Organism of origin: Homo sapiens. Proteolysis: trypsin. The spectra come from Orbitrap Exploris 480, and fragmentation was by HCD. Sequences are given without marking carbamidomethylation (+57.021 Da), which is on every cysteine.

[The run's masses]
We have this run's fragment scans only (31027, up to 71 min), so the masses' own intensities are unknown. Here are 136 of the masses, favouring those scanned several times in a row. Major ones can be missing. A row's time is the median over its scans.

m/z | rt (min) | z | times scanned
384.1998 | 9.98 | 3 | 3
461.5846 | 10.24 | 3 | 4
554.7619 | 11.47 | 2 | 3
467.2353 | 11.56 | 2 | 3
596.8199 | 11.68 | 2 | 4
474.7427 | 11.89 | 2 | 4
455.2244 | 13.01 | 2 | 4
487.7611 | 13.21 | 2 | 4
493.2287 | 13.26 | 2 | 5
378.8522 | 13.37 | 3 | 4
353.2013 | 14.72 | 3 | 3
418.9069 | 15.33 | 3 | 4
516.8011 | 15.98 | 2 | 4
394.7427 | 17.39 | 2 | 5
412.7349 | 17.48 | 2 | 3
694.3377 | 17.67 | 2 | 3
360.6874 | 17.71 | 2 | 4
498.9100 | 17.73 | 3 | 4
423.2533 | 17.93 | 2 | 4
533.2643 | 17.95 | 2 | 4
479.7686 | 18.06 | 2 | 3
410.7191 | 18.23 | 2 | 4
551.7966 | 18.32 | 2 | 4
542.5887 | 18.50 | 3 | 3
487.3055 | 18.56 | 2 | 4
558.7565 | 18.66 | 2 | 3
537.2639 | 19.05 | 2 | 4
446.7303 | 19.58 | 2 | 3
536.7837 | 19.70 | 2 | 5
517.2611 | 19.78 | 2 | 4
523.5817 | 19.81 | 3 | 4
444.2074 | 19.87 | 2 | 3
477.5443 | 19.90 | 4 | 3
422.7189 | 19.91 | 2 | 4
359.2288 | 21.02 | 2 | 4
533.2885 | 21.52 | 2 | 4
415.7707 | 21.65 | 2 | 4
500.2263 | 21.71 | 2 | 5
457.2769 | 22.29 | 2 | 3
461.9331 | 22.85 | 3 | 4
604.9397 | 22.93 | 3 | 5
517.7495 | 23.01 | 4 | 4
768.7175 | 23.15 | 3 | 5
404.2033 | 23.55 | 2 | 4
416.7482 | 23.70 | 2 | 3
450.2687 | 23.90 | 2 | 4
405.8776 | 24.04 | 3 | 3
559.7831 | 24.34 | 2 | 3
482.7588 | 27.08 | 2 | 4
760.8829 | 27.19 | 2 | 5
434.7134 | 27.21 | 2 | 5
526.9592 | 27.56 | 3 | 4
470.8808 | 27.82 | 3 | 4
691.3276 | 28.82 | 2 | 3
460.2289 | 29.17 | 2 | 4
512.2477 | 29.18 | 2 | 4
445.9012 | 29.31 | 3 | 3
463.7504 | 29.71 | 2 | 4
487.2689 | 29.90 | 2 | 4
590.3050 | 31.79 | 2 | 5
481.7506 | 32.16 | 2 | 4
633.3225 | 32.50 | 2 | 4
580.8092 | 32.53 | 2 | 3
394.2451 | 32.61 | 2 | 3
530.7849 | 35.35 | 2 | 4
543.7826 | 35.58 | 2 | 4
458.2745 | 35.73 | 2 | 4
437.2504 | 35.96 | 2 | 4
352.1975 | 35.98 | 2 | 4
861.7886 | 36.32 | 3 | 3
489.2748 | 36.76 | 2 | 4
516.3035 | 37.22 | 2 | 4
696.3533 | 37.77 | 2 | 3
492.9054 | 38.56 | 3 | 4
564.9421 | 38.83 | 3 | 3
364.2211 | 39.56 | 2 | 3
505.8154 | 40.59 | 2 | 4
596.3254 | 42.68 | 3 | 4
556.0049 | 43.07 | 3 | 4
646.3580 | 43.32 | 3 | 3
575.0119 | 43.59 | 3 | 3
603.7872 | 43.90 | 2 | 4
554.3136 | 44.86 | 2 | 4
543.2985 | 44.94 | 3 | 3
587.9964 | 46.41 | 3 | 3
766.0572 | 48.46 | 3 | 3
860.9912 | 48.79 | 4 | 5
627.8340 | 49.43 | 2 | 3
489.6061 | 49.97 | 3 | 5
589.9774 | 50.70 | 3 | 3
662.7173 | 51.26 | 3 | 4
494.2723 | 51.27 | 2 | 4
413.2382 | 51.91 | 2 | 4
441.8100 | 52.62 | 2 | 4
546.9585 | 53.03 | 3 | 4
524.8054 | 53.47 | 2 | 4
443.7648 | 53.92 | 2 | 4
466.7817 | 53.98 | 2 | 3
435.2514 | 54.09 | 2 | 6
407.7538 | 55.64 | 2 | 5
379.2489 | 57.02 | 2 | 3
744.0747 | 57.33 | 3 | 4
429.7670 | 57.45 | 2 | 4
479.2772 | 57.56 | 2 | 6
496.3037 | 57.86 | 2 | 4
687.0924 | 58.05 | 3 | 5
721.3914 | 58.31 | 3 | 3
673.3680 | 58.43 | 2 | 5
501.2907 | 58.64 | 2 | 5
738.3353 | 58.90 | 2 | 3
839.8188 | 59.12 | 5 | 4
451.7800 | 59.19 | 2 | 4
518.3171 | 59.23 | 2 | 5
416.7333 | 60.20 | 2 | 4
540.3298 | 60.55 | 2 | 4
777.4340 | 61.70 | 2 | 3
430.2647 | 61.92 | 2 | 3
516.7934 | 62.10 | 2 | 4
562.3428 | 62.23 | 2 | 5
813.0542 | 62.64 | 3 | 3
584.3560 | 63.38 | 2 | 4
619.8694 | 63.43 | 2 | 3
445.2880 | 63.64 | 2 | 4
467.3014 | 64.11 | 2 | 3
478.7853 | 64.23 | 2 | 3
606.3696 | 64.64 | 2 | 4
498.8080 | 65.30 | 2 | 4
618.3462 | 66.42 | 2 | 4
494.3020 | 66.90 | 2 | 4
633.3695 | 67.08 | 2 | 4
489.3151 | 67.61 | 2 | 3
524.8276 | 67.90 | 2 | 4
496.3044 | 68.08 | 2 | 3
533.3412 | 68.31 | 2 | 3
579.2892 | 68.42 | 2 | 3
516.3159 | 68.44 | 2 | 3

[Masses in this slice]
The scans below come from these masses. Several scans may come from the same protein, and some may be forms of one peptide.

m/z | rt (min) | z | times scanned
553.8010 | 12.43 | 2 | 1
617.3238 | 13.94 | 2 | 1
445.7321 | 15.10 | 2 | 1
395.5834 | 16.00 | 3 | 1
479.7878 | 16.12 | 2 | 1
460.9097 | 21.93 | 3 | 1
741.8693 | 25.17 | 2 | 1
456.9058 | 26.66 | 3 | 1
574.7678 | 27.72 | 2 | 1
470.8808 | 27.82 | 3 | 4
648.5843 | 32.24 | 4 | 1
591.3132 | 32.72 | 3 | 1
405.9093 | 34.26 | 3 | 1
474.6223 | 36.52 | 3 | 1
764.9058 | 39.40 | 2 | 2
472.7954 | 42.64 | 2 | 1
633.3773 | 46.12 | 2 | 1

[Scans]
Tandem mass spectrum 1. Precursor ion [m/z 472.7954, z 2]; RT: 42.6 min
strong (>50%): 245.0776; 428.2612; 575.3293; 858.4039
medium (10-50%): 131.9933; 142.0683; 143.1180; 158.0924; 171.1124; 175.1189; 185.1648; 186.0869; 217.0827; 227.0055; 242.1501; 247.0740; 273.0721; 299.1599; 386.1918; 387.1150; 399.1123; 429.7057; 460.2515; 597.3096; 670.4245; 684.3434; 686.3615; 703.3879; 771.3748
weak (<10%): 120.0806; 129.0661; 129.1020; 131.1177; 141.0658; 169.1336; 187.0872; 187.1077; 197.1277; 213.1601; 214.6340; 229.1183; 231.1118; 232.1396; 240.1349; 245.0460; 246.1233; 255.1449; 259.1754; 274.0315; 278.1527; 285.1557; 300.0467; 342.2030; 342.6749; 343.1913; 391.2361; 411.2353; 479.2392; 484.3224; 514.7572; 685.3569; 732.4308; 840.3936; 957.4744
Leading candidate: IVEVLLMK [90%]
From: RNA-binding motif protein, X chromosome (RBMX, P38159) (or a close relative)
Annotated peaks:
y(1)-18	129.1020
a(2)	185.1648
b(2)	213.1601
y(2)	278.1527
b(3)	342.2030
y(3)	391.2361
y(6)	732.4308

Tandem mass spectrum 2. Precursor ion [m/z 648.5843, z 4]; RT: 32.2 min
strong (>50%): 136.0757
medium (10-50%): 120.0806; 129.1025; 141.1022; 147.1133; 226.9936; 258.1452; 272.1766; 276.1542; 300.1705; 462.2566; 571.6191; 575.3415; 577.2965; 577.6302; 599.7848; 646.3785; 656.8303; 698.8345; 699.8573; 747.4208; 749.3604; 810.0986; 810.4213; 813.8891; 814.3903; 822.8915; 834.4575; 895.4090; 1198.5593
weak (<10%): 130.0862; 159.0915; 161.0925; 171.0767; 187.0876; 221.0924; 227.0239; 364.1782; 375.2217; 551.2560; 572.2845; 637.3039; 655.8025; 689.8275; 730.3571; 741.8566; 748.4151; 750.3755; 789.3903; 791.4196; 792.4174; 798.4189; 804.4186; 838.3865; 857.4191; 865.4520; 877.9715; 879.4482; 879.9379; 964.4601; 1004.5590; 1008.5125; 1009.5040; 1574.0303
Leading candidate: YGFREGQGLGKHEQGLSTALSVEK [99%]
From: Splicing factor 45 (RBM17, Q96I25)
Annotated peaks:
F immonium	120.0806
y(1)-18	129.1025
y(1)-17	130.0862
Y immonium	136.0757
y(1)	147.1133
b(2)	221.0924
y(2)-18	258.1452
y(2)	276.1542
y(3)	375.2217
y(4)	462.2566
y(5)	575.3415
y(6)	646.3785
b(12)-18(2+)	656.8303
y(13)(2+)	699.8573
b(13)(2+)	730.3571
y(7)	747.4208
y(15)(2+)	792.4174
y(23)(3+)	810.0986
b(15)-18(2+)	813.8891
b(15)-17(2+)	814.3903
b(15)(2+)	822.8915
y(8)	834.4575
b(7)	838.3865
b(16)(2+)	879.4482
b(8)	895.4090
b(18)-18(2+)	964.4601
y(10)	1004.5590

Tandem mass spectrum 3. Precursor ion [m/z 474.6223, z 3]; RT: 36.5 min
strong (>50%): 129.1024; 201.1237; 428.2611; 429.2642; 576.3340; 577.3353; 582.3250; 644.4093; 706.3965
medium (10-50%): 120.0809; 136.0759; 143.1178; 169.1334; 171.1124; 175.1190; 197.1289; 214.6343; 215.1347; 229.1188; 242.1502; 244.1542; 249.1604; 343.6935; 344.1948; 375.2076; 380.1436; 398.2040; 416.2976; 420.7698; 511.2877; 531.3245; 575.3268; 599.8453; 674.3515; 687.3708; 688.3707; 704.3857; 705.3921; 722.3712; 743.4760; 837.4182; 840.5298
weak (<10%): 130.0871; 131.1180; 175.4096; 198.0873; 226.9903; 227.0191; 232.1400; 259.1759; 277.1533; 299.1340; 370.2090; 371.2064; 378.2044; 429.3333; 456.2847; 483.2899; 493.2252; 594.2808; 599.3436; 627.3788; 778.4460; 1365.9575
Leading candidate: QST(-18.01)VLAPVIDLKR [50%]; else QS(-18.01)TVLAPVIDLKR [25%]
Too few site-determining ions to place the modification firmly.
From: Splicing factor 45 (RBM17, Q96I25), if the peptide is right
Annotated peaks under the best match:
y(1)	175.1190
b(2)-18	198.0873
b(3)	299.1340
a(4)	370.2090
b(4)	398.2040
y(3)	416.2976
y(7)(2+)	420.7698
y(8)(2+)	456.2847
a(5)	483.2899
b(5)	511.2877
y(4)	531.3245
b(6)	582.3250
y(5)-17	627.3788
y(5)	644.4093
y(6)	743.4760
b(8)	778.4460
y(7)	840.5298

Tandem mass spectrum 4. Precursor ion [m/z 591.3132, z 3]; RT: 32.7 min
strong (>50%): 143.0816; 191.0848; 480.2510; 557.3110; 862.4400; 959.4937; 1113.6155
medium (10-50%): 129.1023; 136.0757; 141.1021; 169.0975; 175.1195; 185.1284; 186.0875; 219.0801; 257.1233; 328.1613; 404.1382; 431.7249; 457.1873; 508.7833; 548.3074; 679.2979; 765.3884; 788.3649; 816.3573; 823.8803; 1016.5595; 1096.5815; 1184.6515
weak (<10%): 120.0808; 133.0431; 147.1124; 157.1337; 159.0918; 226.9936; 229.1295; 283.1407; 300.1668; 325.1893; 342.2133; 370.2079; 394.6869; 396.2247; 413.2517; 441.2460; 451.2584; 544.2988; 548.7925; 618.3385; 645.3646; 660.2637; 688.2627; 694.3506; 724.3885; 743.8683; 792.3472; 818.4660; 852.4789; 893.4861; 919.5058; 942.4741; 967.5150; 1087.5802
Leading candidate: SMGGAAIAPPTSLVEKDK [90%]
From: Splicing factor 45 (RBM17, Q96I25)
Annotated peaks:
y(1)-18	129.1023
y(1)	147.1124
GGA internal	186.0875
a(2)	191.0848
b(2)	219.0801
GGAA internal	257.1233
y(8)-18(2+)	451.2584
b(6)-18	457.1873
y(9)(2+)	508.7833
y(10)-18(2+)	548.3074
y(10)-17(2+)	548.7925
y(10)(2+)	557.3110
y(5)	618.3385
y(7)	818.4660
y(8)	919.5058
y(9)	1016.5595
y(10)-17	1096.5815
y(10)	1113.6155
y(11)	1184.6515
Probable second peptide in the scan: KCGWFHPPANEIYR [z=3] - y(1) 175.1195, b(5) 679.2979, y(5) 694.3506, y(6) 765.3884, b(6) 816.3573, y(7) 862.4400, y(8) 959.4937

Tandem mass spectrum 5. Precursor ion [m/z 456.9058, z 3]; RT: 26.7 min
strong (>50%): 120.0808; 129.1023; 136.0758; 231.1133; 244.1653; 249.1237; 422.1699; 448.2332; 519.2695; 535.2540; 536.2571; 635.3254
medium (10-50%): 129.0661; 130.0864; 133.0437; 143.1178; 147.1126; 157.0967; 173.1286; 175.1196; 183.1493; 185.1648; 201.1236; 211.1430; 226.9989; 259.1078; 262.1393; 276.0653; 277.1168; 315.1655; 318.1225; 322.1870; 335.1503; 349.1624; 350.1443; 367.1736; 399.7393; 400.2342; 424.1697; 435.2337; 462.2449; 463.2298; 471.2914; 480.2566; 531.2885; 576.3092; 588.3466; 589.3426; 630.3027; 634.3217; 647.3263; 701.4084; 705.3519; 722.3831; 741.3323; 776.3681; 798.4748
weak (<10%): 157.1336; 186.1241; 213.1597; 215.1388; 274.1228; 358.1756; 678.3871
Leading candidate: QTHILEQALCR [99%]
From: Helicase SRCAP (SRCAP, Q6ZRS2)
Annotated peaks:
C(cam) immonium	133.0437
y(1)	175.1196
y(2)-17	318.1225
y(2)	335.1503
b(3)-18	349.1624
b(3)-17	350.1443
b(3)	367.1736
y(3)	448.2332
b(4)-18	462.2449
b(4)-17	463.2298
b(4)	480.2566
y(4)	519.2695
b(5)-17	576.3092
y(5)-17	630.3027
y(5)	647.3263
b(6)-17	705.3519
b(6)	722.3831
y(6)	776.3681

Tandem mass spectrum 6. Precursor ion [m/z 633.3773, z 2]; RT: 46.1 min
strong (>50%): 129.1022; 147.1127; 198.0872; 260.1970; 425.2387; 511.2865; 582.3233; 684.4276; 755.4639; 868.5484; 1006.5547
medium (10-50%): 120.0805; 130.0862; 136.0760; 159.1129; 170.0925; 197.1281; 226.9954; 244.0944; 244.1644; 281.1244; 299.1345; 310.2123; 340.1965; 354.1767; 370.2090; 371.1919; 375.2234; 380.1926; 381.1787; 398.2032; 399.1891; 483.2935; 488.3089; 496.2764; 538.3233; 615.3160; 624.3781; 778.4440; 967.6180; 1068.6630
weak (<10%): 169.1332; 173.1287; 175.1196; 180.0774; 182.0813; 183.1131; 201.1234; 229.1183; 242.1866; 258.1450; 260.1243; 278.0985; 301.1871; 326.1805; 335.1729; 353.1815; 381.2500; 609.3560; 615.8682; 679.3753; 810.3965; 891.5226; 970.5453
Leading candidate: QS(-18.01)TVLAPVIDLK [85%]
From: Splicing factor 45 (RBM17, Q96I25)
Annotated peaks:
y(1)-18	129.1022
y(1)-17	130.0862
y(1)	147.1127
PV-28 internal	169.1332
a(2)	170.0925
TV-28 internal	173.1287
b(2)-18	180.0774
TV-18 internal	183.1131
PV internal	197.1281
b(2)	198.0872
TV internal	201.1234
ID internal	229.1183
y(2)-18	242.1866
y(2)	260.1970
b(3)-18	281.1244
b(3)	299.1345
PVI internal	310.2123
a(4)	370.2090
y(3)	375.2234
b(4)-18	380.1926
b(4)-17	381.1787
VLAP internal	381.2500
b(4)	398.2032
PVID internal	425.2387
a(5)	483.2935
y(4)	488.3089
b(5)	511.2865
PVIDL internal	538.3233
b(6)	582.3233
b(7)	679.3753
y(6)	684.4276
y(7)	755.4639
b(8)	778.4440
y(8)	868.5484
b(9)	891.5226
y(9)	967.6180
b(10)	1006.5547
y(10)	1068.6630

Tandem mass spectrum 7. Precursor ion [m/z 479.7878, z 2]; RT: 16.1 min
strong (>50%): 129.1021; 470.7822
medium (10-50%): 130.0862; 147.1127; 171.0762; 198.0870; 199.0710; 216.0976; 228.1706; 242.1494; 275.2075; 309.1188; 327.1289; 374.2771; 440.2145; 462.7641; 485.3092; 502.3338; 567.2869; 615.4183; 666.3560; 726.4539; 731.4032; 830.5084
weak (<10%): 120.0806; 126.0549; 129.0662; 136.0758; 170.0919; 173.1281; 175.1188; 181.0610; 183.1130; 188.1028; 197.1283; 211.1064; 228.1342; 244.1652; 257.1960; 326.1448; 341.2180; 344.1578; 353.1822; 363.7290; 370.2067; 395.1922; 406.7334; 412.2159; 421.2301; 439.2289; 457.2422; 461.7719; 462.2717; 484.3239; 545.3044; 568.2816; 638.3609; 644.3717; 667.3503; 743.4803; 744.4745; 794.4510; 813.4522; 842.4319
Leading candidate: QSQLQVKK [99%]
From: Splicing factor 45 (RBM17, Q96I25)
Annotated peaks:
y(1)-18	129.1021
y(1)-17	130.0862
y(1)	147.1127
a(2)	188.1028
b(2)-18	198.0870
b(2)-17	199.0710
b(2)	216.0976
QV internal	228.1342
VK internal	228.1706
QL internal	242.1494
y(2)-18	257.1960
y(2)	275.2075
b(3)-18	326.1448
b(3)-17	327.1289
LQV internal	341.2180
b(3)	344.1578
y(6)-17(2+)	363.7290
QLQ internal	370.2067
y(3)	374.2771
b(7)(2+)	406.7334
b(4)-18	439.2289
b(4)-17	440.2145
b(4)	457.2422
precursor-18(2+)	470.7822
y(4)-18	484.3239
y(4)-17	485.3092
y(4)	502.3338
b(5)-18	567.2869
y(5)	615.4183
b(6)-18	666.3560
y(6)-17	726.4539
y(6)	743.4803
b(7)-18	794.4510
y(7)	830.5084

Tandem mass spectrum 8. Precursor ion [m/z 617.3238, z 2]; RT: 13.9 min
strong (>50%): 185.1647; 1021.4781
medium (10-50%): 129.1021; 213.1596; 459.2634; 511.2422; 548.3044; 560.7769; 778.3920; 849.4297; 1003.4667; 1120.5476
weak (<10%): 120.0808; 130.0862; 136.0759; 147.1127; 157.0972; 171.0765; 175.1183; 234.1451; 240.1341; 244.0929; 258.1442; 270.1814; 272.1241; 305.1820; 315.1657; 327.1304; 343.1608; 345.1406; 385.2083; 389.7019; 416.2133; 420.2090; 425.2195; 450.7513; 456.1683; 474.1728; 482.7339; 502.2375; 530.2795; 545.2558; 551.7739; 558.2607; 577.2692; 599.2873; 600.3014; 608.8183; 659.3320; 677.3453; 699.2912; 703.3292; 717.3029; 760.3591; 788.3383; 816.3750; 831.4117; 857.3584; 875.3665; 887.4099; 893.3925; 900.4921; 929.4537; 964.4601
Leading candidate: IVGDATEKDASK [90%]
From: Splicing factor 45 (RBM17, Q96I25)
Annotated peaks:
y(1)-18	129.1021
y(1)-17	130.0862
y(1)	147.1127
VG internal	157.0972
a(2)	185.1647
b(2)	213.1596
y(2)	234.1451
EK-18 internal	240.1341
GDA internal	244.0929
EK internal	258.1442
b(3)	270.1814
VGD internal	272.1241
y(3)	305.1820
KDA internal	315.1657
VGDA internal	343.1608
GDAT internal	345.1406
b(4)	385.2083
y(7)(2+)	389.7019
y(8)-18(2+)	416.2133
y(4)	420.2090
y(8)(2+)	425.2195
y(9)(2+)	482.7339
y(10)-18(2+)	502.2375
y(10)(2+)	511.2422
y(5)	548.3044
y(11)-18(2+)	551.7739
y(11)(2+)	560.7769
y(6)-18	659.3320
y(6)	677.3453
y(7)	778.3920
y(8)	849.4297
b(9)	929.4537
y(9)	964.4601
y(10)-18	1003.4667
y(10)	1021.4781
y(11)	1120.5476

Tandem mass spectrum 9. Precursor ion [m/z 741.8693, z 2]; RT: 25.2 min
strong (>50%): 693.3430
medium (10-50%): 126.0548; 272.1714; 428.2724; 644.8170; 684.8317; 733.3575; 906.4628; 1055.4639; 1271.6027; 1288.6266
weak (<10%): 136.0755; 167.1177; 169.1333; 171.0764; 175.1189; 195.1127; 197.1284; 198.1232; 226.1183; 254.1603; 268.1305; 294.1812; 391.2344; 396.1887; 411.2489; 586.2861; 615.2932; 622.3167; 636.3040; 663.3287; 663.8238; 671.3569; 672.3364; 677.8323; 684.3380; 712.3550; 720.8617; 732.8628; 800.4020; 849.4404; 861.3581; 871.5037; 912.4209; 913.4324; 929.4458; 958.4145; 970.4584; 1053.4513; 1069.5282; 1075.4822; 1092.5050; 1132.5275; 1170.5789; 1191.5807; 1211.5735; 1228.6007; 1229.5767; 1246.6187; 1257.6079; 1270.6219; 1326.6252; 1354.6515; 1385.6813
Leading candidate: PPPVYEEQDRPR [99%]
From: Splicing factor 45 (RBM17, Q96I25)
Annotated peaks:
Y immonium	136.0755
a(2)	167.1177
PV-28 internal	169.1333
y(1)	175.1189
b(2)	195.1127
PV internal	197.1284
y(2)-18	254.1603
y(2)	272.1714
PPV internal	294.1812
b(4)	391.2344
y(3)-17	411.2489
y(3)	428.2724
PPVYE internal	586.2861
y(10)-17(2+)	636.3040
y(10)(2+)	644.8170
y(5)	671.3569
y(11)-18(2+)	684.3380
y(11)-17(2+)	684.8317
y(11)(2+)	693.3430
precursor-18(2+)	732.8628
precursor-17(2+)	733.3575
y(6)	800.4020
y(7)-17	912.4209
y(7)-17 13C	913.4324
y(7)	929.4458
b(9)	1055.4639
y(8)-17	1075.4822
y(8)	1092.5050
y(9)	1191.5807
b(10)	1211.5735
y(10)-18	1270.6219
y(10)-17	1271.6027
y(10)	1288.6266
y(11)	1385.6813

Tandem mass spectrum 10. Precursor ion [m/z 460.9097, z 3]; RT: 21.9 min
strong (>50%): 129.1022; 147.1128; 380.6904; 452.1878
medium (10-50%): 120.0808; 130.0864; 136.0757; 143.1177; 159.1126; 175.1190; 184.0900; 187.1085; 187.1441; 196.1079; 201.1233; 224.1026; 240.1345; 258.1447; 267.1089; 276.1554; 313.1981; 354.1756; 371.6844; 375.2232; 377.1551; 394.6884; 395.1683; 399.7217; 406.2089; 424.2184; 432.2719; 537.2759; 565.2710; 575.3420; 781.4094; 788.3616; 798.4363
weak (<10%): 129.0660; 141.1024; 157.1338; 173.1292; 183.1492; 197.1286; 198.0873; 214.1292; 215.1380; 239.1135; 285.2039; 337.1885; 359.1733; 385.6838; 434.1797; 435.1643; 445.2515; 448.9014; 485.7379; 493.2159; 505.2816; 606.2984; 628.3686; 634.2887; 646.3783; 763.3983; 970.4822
Relative to scan 2, this peptide measures about 1210.60 Da lighter. The peaks in common include that scan's y(1), y(2), y(3), y(5) and y(6).
Leading candidate: HEQGLST(-18.01)ALSVEK [55%]; else HEQGLS(-18.01)TALSVEK [35%]
Too few site-determining ions to place the modification firmly.
From: Splicing factor 45 (RBM17, Q96I25)
Annotated peaks under the best match:
y(1)-18	129.1022
y(1)-17	130.0864
y(1)	147.1128
SV-28 internal	159.1126
LS-28 internal	173.1292
SV internal	187.1085
b(3)(2+)	198.0873
LS internal	201.1233
a(2)	239.1135
y(2)-18	258.1447
b(2)	267.1089
y(2)	276.1554
b(7)-18(2+)	359.1733
y(3)	375.2232
b(3)-18	377.1551
b(8)-18(2+)	394.6884
b(3)	395.1683
y(8)-18(2+)	399.7217
b(4)-18	434.1797
b(4)-17	435.1643
b(4)	452.1878
a(5)	537.2759
b(5)	565.2710
y(5)	575.3420
y(6)-18	628.3686
b(6)-18	634.2887
y(6)	646.3783
b(8)-18	788.3616
y(8)-18	798.4363

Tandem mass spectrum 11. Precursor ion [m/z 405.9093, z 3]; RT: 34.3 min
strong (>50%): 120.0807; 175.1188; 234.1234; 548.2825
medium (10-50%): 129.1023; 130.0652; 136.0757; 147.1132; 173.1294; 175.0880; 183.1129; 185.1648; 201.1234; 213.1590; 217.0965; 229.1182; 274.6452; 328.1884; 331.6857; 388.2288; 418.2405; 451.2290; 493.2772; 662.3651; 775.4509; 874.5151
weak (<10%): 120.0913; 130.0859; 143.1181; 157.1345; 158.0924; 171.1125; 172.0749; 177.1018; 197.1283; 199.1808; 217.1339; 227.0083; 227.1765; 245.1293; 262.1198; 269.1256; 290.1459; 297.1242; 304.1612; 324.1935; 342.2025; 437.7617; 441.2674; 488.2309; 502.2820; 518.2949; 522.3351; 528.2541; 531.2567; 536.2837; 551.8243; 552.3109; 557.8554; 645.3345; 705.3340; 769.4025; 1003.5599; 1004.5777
Compared with scan 1, this peptide measures about 271.13 Da heavier. The peaks in common include scan 1's b(2) and b(3). Moved by the same mass: that scan's y(3) to 662.3651 (y(5) here), y(6) to 1003.5599 (y(8) here).
Leading candidate: IVEVLLMKDR [99%]
From: RNA-binding motif protein, X chromosome (RBMX, P38159) (or a close relative)
Annotated peaks:
y(1)-17	158.0924
y(1)	175.1188
a(2)	185.1648
b(2)	213.1590
y(2)	290.1459
b(3)-18	324.1935
VEV internal	328.1884
y(5)(2+)	331.6857
b(3)	342.2025
y(6)(2+)	388.2288
y(3)	418.2405
y(7)(2+)	437.7617
b(4)	441.2674
y(8)-18(2+)	493.2772
y(8)(2+)	502.2820
y(5)-17	645.3345
y(5)	662.3651
y(6)	775.4509
y(7)	874.5151
y(8)	1003.5599

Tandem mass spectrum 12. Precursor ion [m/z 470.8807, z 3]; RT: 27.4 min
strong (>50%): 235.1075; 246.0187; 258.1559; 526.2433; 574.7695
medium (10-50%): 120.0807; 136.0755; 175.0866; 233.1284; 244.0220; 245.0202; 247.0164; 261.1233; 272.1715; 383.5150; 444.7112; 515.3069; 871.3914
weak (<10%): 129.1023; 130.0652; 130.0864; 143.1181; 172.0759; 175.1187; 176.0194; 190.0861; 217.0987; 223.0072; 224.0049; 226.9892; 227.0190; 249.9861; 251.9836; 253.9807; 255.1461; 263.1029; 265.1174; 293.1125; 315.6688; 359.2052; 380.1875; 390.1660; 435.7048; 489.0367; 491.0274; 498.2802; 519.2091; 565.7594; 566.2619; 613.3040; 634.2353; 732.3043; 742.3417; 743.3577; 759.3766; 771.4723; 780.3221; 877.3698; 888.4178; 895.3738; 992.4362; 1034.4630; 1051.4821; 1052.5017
Leading candidate: DFPYEEDSRPR [99%]
From: Splicing factor 45 (RBM17, Q96I25)
Annotated peaks:
F immonium	120.0807
Y immonium	136.0755
y(1)	175.1187
PY-28 internal	233.1284
a(2)	235.1075
y(2)-17	255.1461
y(4)(2+)	258.1559
PY internal	261.1233
b(2)	263.1029
YE-28 internal	265.1174
y(2)	272.1715
YE internal	293.1125
y(5)(2+)	315.6688
y(6)(2+)	380.1875
y(9)(3+)	383.5150
PYE internal	390.1660
y(7)-18(2+)	435.7048
y(7)(2+)	444.7112
y(4)-17	498.2802
y(4)	515.3069
PYEE internal	519.2091
y(8)(2+)	526.2433
y(9)-18(2+)	565.7594
y(9)-17(2+)	566.2619
y(9)(2+)	574.7695
y(5)-17	613.3040
PYEED internal	634.2353
y(6)-17	742.3417
y(6)	759.3766
y(7)-17	871.3914
y(7)	888.4178
y(8)-17	1034.4630
y(8)	1051.4821

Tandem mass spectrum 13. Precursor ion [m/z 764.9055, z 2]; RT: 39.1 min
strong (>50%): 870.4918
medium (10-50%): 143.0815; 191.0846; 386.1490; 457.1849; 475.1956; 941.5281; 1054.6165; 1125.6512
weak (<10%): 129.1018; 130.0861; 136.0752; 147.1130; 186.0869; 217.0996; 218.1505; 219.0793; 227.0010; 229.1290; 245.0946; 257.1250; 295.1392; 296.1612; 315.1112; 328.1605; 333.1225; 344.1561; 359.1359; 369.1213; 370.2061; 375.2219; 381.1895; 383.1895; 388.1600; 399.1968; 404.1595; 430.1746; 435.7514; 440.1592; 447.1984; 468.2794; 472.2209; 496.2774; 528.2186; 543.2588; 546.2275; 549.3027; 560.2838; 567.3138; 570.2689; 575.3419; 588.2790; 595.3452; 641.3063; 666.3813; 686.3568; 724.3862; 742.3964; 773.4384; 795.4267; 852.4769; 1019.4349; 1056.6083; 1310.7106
Relative to scan 4, this peptide measures about 243.12 Da lighter. The peaks in common include scan 4's b(2) and y(1). Moved by the same mass, divided by the ion's charge: scan 4's y(5) to 375.2219 (y(3) here), y(7) to 575.3419 (y(5) here), y(9) to 773.4384 (y(7) here), y(10) to 870.4918 (y(8) here), y(10)(2+) to 435.7514 (y(8)(2+) here).
Leading candidate: SMGGAAIAPPTSLVEK [99%]
From: Splicing factor 45 (RBM17, Q96I25)
Annotated peaks:
y(1)-18	129.1018
y(1)-17	130.0861
AA internal	143.0815
y(1)	147.1130
GGA internal	186.0869
a(2)	191.0846
b(2)	219.0793
GGAA internal	257.1250
PPT internal	296.1612
b(4)-18	315.1112
b(4)	333.1225
y(3)	375.2219
PPTS internal	383.1895
b(5)-18	386.1490
b(5)	404.1595
y(8)(2+)	435.7514
a(6)	447.1984
b(6)-18	457.1849
b(6)	475.1956
PPTSL internal	496.2774
a(7)	560.2838
b(7)-18	570.2689
y(5)	575.3419
b(7)	588.2790
PPTSLV internal	595.3452
b(8)-18	641.3063
y(7)	773.4384
y(8)-18	852.4769
y(8)	870.4918
y(9)	941.5281
y(10)	1054.6165
y(11)	1125.6512

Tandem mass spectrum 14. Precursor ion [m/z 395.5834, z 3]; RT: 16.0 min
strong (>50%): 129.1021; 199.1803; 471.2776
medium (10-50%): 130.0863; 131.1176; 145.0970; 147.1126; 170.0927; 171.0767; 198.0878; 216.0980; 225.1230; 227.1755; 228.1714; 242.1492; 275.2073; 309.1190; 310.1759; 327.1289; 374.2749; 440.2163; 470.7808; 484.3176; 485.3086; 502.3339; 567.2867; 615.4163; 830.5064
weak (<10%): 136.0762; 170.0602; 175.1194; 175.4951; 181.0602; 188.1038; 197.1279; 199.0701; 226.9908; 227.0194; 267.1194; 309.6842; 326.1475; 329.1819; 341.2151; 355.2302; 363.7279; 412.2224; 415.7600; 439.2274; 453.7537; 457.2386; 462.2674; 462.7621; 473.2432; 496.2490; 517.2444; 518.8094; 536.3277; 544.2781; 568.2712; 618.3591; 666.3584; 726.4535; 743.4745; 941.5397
Against scan 7, this peptide measures about 226.17 Da heavier. Recurring here: scan 7's y(1), y(2), y(3), y(4), y(5), y(6) and y(7).
Leading candidate: LLQSQLQVKK [99%]
From: Splicing factor 45 (RBM17, Q96I25)
Annotated peaks:
y(1)-18	129.1021
y(1)-17	130.0863
y(1)	147.1126
QS-28 internal	188.1038
QS-18 internal	198.0878
a(2)	199.1803
QS internal	216.0980
b(2)	227.1755
VK internal	228.1714
LQ internal	242.1492
y(2)	275.2073
LQS internal	329.1819
LQV internal	341.2151
b(3)	355.2302
y(6)-17(2+)	363.7279
y(3)	374.2749
y(7)(2+)	415.7600
LQSQ internal	457.2386
y(8)-18(2+)	470.7808
y(8)-17(2+)	471.2776
y(4)-17	485.3086
y(4)	502.3339
y(9)(2+)	536.3277
y(5)	615.4163
y(6)-17	726.4535
y(6)	743.4745
y(7)	830.5064
y(8)-17	941.5397

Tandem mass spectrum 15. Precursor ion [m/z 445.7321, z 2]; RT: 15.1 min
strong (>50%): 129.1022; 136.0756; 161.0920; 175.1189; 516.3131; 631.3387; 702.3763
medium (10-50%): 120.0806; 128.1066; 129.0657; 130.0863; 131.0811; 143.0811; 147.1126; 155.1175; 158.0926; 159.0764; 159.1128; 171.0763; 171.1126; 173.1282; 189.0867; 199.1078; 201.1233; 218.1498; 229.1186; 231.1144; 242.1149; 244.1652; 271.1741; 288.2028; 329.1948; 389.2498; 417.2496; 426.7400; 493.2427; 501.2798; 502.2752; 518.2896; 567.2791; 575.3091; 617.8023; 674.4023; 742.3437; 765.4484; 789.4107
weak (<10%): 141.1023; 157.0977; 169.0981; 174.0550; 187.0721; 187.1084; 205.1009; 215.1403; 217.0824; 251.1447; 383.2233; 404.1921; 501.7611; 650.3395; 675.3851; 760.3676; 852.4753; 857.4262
Leading candidate: TSADVEIR [99%]
From: Helicase SRCAP (SRCAP, Q6ZRS2)
Annotated peaks:
SA-28 internal	131.0811
y(1)-17	158.0926
SA internal	159.0764
a(2)	161.0920
b(2)-18	171.0763
y(1)	175.1189
AD internal	187.0721
b(2)	189.0867
VE-28 internal	201.1233
VE internal	229.1186
b(3)-18	242.1149
y(2)-17	271.1741
y(2)	288.2028
y(3)	417.2496
y(4)	516.3131
y(5)	631.3387
y(6)	702.3763
y(7)	789.4107

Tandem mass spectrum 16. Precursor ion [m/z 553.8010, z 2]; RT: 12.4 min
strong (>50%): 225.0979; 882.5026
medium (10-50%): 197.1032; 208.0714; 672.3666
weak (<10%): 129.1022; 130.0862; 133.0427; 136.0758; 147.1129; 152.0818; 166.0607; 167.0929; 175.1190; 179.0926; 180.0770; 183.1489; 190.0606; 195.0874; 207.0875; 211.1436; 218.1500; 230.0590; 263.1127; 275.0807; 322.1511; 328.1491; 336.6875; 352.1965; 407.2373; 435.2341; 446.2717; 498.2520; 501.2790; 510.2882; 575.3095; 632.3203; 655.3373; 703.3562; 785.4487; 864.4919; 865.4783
Leading candidate: SHPLPETAVR [99%]
From: Pre-mRNA-splicing factor SYF1 (XAB2, Q9HCS7)
Annotated peaks:
y(1)	175.1190
PL-28 internal	183.1489
a(2)	197.1032
b(2)-18	207.0875
PL internal	211.1436
b(2)	225.0979
b(3)	322.1511
PET internal	328.1491
y(6)(2+)	336.6875
a(4)	407.2373
b(4)	435.2341
y(4)	446.2717
PETAV internal	498.2520
y(9)-18(2+)	501.2790
y(9)(2+)	510.2882
y(5)	575.3095
y(6)-17	655.3373
y(6)	672.3666
y(7)	785.4487
y(8)-18	864.4919
y(8)-17	865.4783
y(8)	882.5026

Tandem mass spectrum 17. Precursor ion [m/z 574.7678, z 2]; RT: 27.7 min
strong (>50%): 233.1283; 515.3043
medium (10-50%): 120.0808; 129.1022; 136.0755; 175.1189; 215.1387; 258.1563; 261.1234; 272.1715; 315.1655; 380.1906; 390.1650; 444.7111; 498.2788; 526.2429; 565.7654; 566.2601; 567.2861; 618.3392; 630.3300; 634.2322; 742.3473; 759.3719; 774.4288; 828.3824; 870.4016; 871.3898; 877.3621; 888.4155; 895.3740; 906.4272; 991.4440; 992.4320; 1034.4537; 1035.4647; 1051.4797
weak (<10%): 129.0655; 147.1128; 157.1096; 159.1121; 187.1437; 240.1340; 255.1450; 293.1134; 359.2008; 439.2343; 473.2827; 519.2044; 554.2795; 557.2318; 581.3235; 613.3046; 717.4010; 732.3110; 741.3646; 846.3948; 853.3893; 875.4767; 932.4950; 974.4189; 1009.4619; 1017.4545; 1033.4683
Relative to scan 12, this peptide measures about 262.10 Da lighter. The peaks in common include scan 12's y(4), y(4)(2+), y(6), y(6)(2+), y(7), y(7)(2+), y(8) and y(8)(2+).
Leading candidate: PYEEDSRPR [99%]
From: Splicing factor 45 (RBM17, Q96I25)
Annotated peaks:
Y immonium	136.0755
y(1)-18	157.1096
y(1)	175.1189
a(2)	233.1283
y(2)-17	255.1450
y(4)(2+)	258.1563
b(2)	261.1234
y(2)	272.1715
YE internal	293.1134
y(6)(2+)	380.1906
b(3)	390.1650
y(7)(2+)	444.7111
y(4)-17	498.2788
y(4)	515.3043
b(4)	519.2044
y(8)(2+)	526.2429
precursor-18(2+)	565.7654
precursor-17(2+)	566.2601
y(5)-17	613.3046
y(5)	630.3300
b(5)	634.2322
y(6)-18	741.3646
y(6)-17	742.3473
y(6)	759.3719
y(7)-18	870.4016
y(7)-17	871.3898
b(7)	877.3621
y(7)	888.4155
b(8)	974.4189
y(8)-18	1033.4683
y(8)-17	1034.4537
y(8)-17 13C	1035.4647
y(8)	1051.4797

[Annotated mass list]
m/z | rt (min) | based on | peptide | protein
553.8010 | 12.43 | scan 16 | SHPLPETAVR | XAB2
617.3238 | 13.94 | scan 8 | IVGDATEKDASK | RBM17
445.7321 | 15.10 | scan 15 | TSADVEIR | SRCAP
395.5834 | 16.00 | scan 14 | LLQSQLQVKK | RBM17
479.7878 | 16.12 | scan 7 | QSQLQVKK | RBM17
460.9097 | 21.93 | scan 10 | HEQGLST(-18.01)ALSVEK (site uncertain) | RBM17
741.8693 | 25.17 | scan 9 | PPPVYEEQDRPR | RBM17
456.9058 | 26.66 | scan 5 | QTHILEQALCR | SRCAP
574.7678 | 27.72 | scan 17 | PYEEDSRPR | RBM17
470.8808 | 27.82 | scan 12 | DFPYEEDSRPR | RBM17
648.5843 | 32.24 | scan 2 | YGFREGQGLGKHEQGLSTALSVEK | RBM17
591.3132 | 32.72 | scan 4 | SMGGAAIAPPTSLVEKDK | RBM17
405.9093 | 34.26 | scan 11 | IVEVLLMKDR | RBMX (or a close relative)
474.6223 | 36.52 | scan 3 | QST(-18.01)VLAPVIDLKR (uncertain) | RBM17, if the peptide is right
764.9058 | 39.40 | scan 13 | SMGGAAIAPPTSLVEK | RBM17
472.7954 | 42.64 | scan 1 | IVEVLLMK | RBMX (or a close relative)
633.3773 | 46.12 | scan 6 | QS(-18.01)TVLAPVIDLK | RBM17

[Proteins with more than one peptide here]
- Scans 1 and 11: 2 peptides of RNA-binding motif protein, X chromosome (RBMX, P38159). These scans cover residues 34-43 of its 391 residues. Each could also come from a close relative.
- Scans 2, 4, 6, 7, 8, 9, 10, 12, 13, 14 and 17: 11 peptides of Splicing factor 45 (RBM17, Q96I25). These scans cover residues 25-34, 47-58, 169-186, 191-201, 210-221, 246-269 and 278-289 of its 401 residues. Scan 3 may belong here too.
- Scans 5 and 15: 2 peptides of Helicase SRCAP (SRCAP, Q6ZRS2). These scans cover residues 2237-2247 and 2724-2731 of its 3230 residues.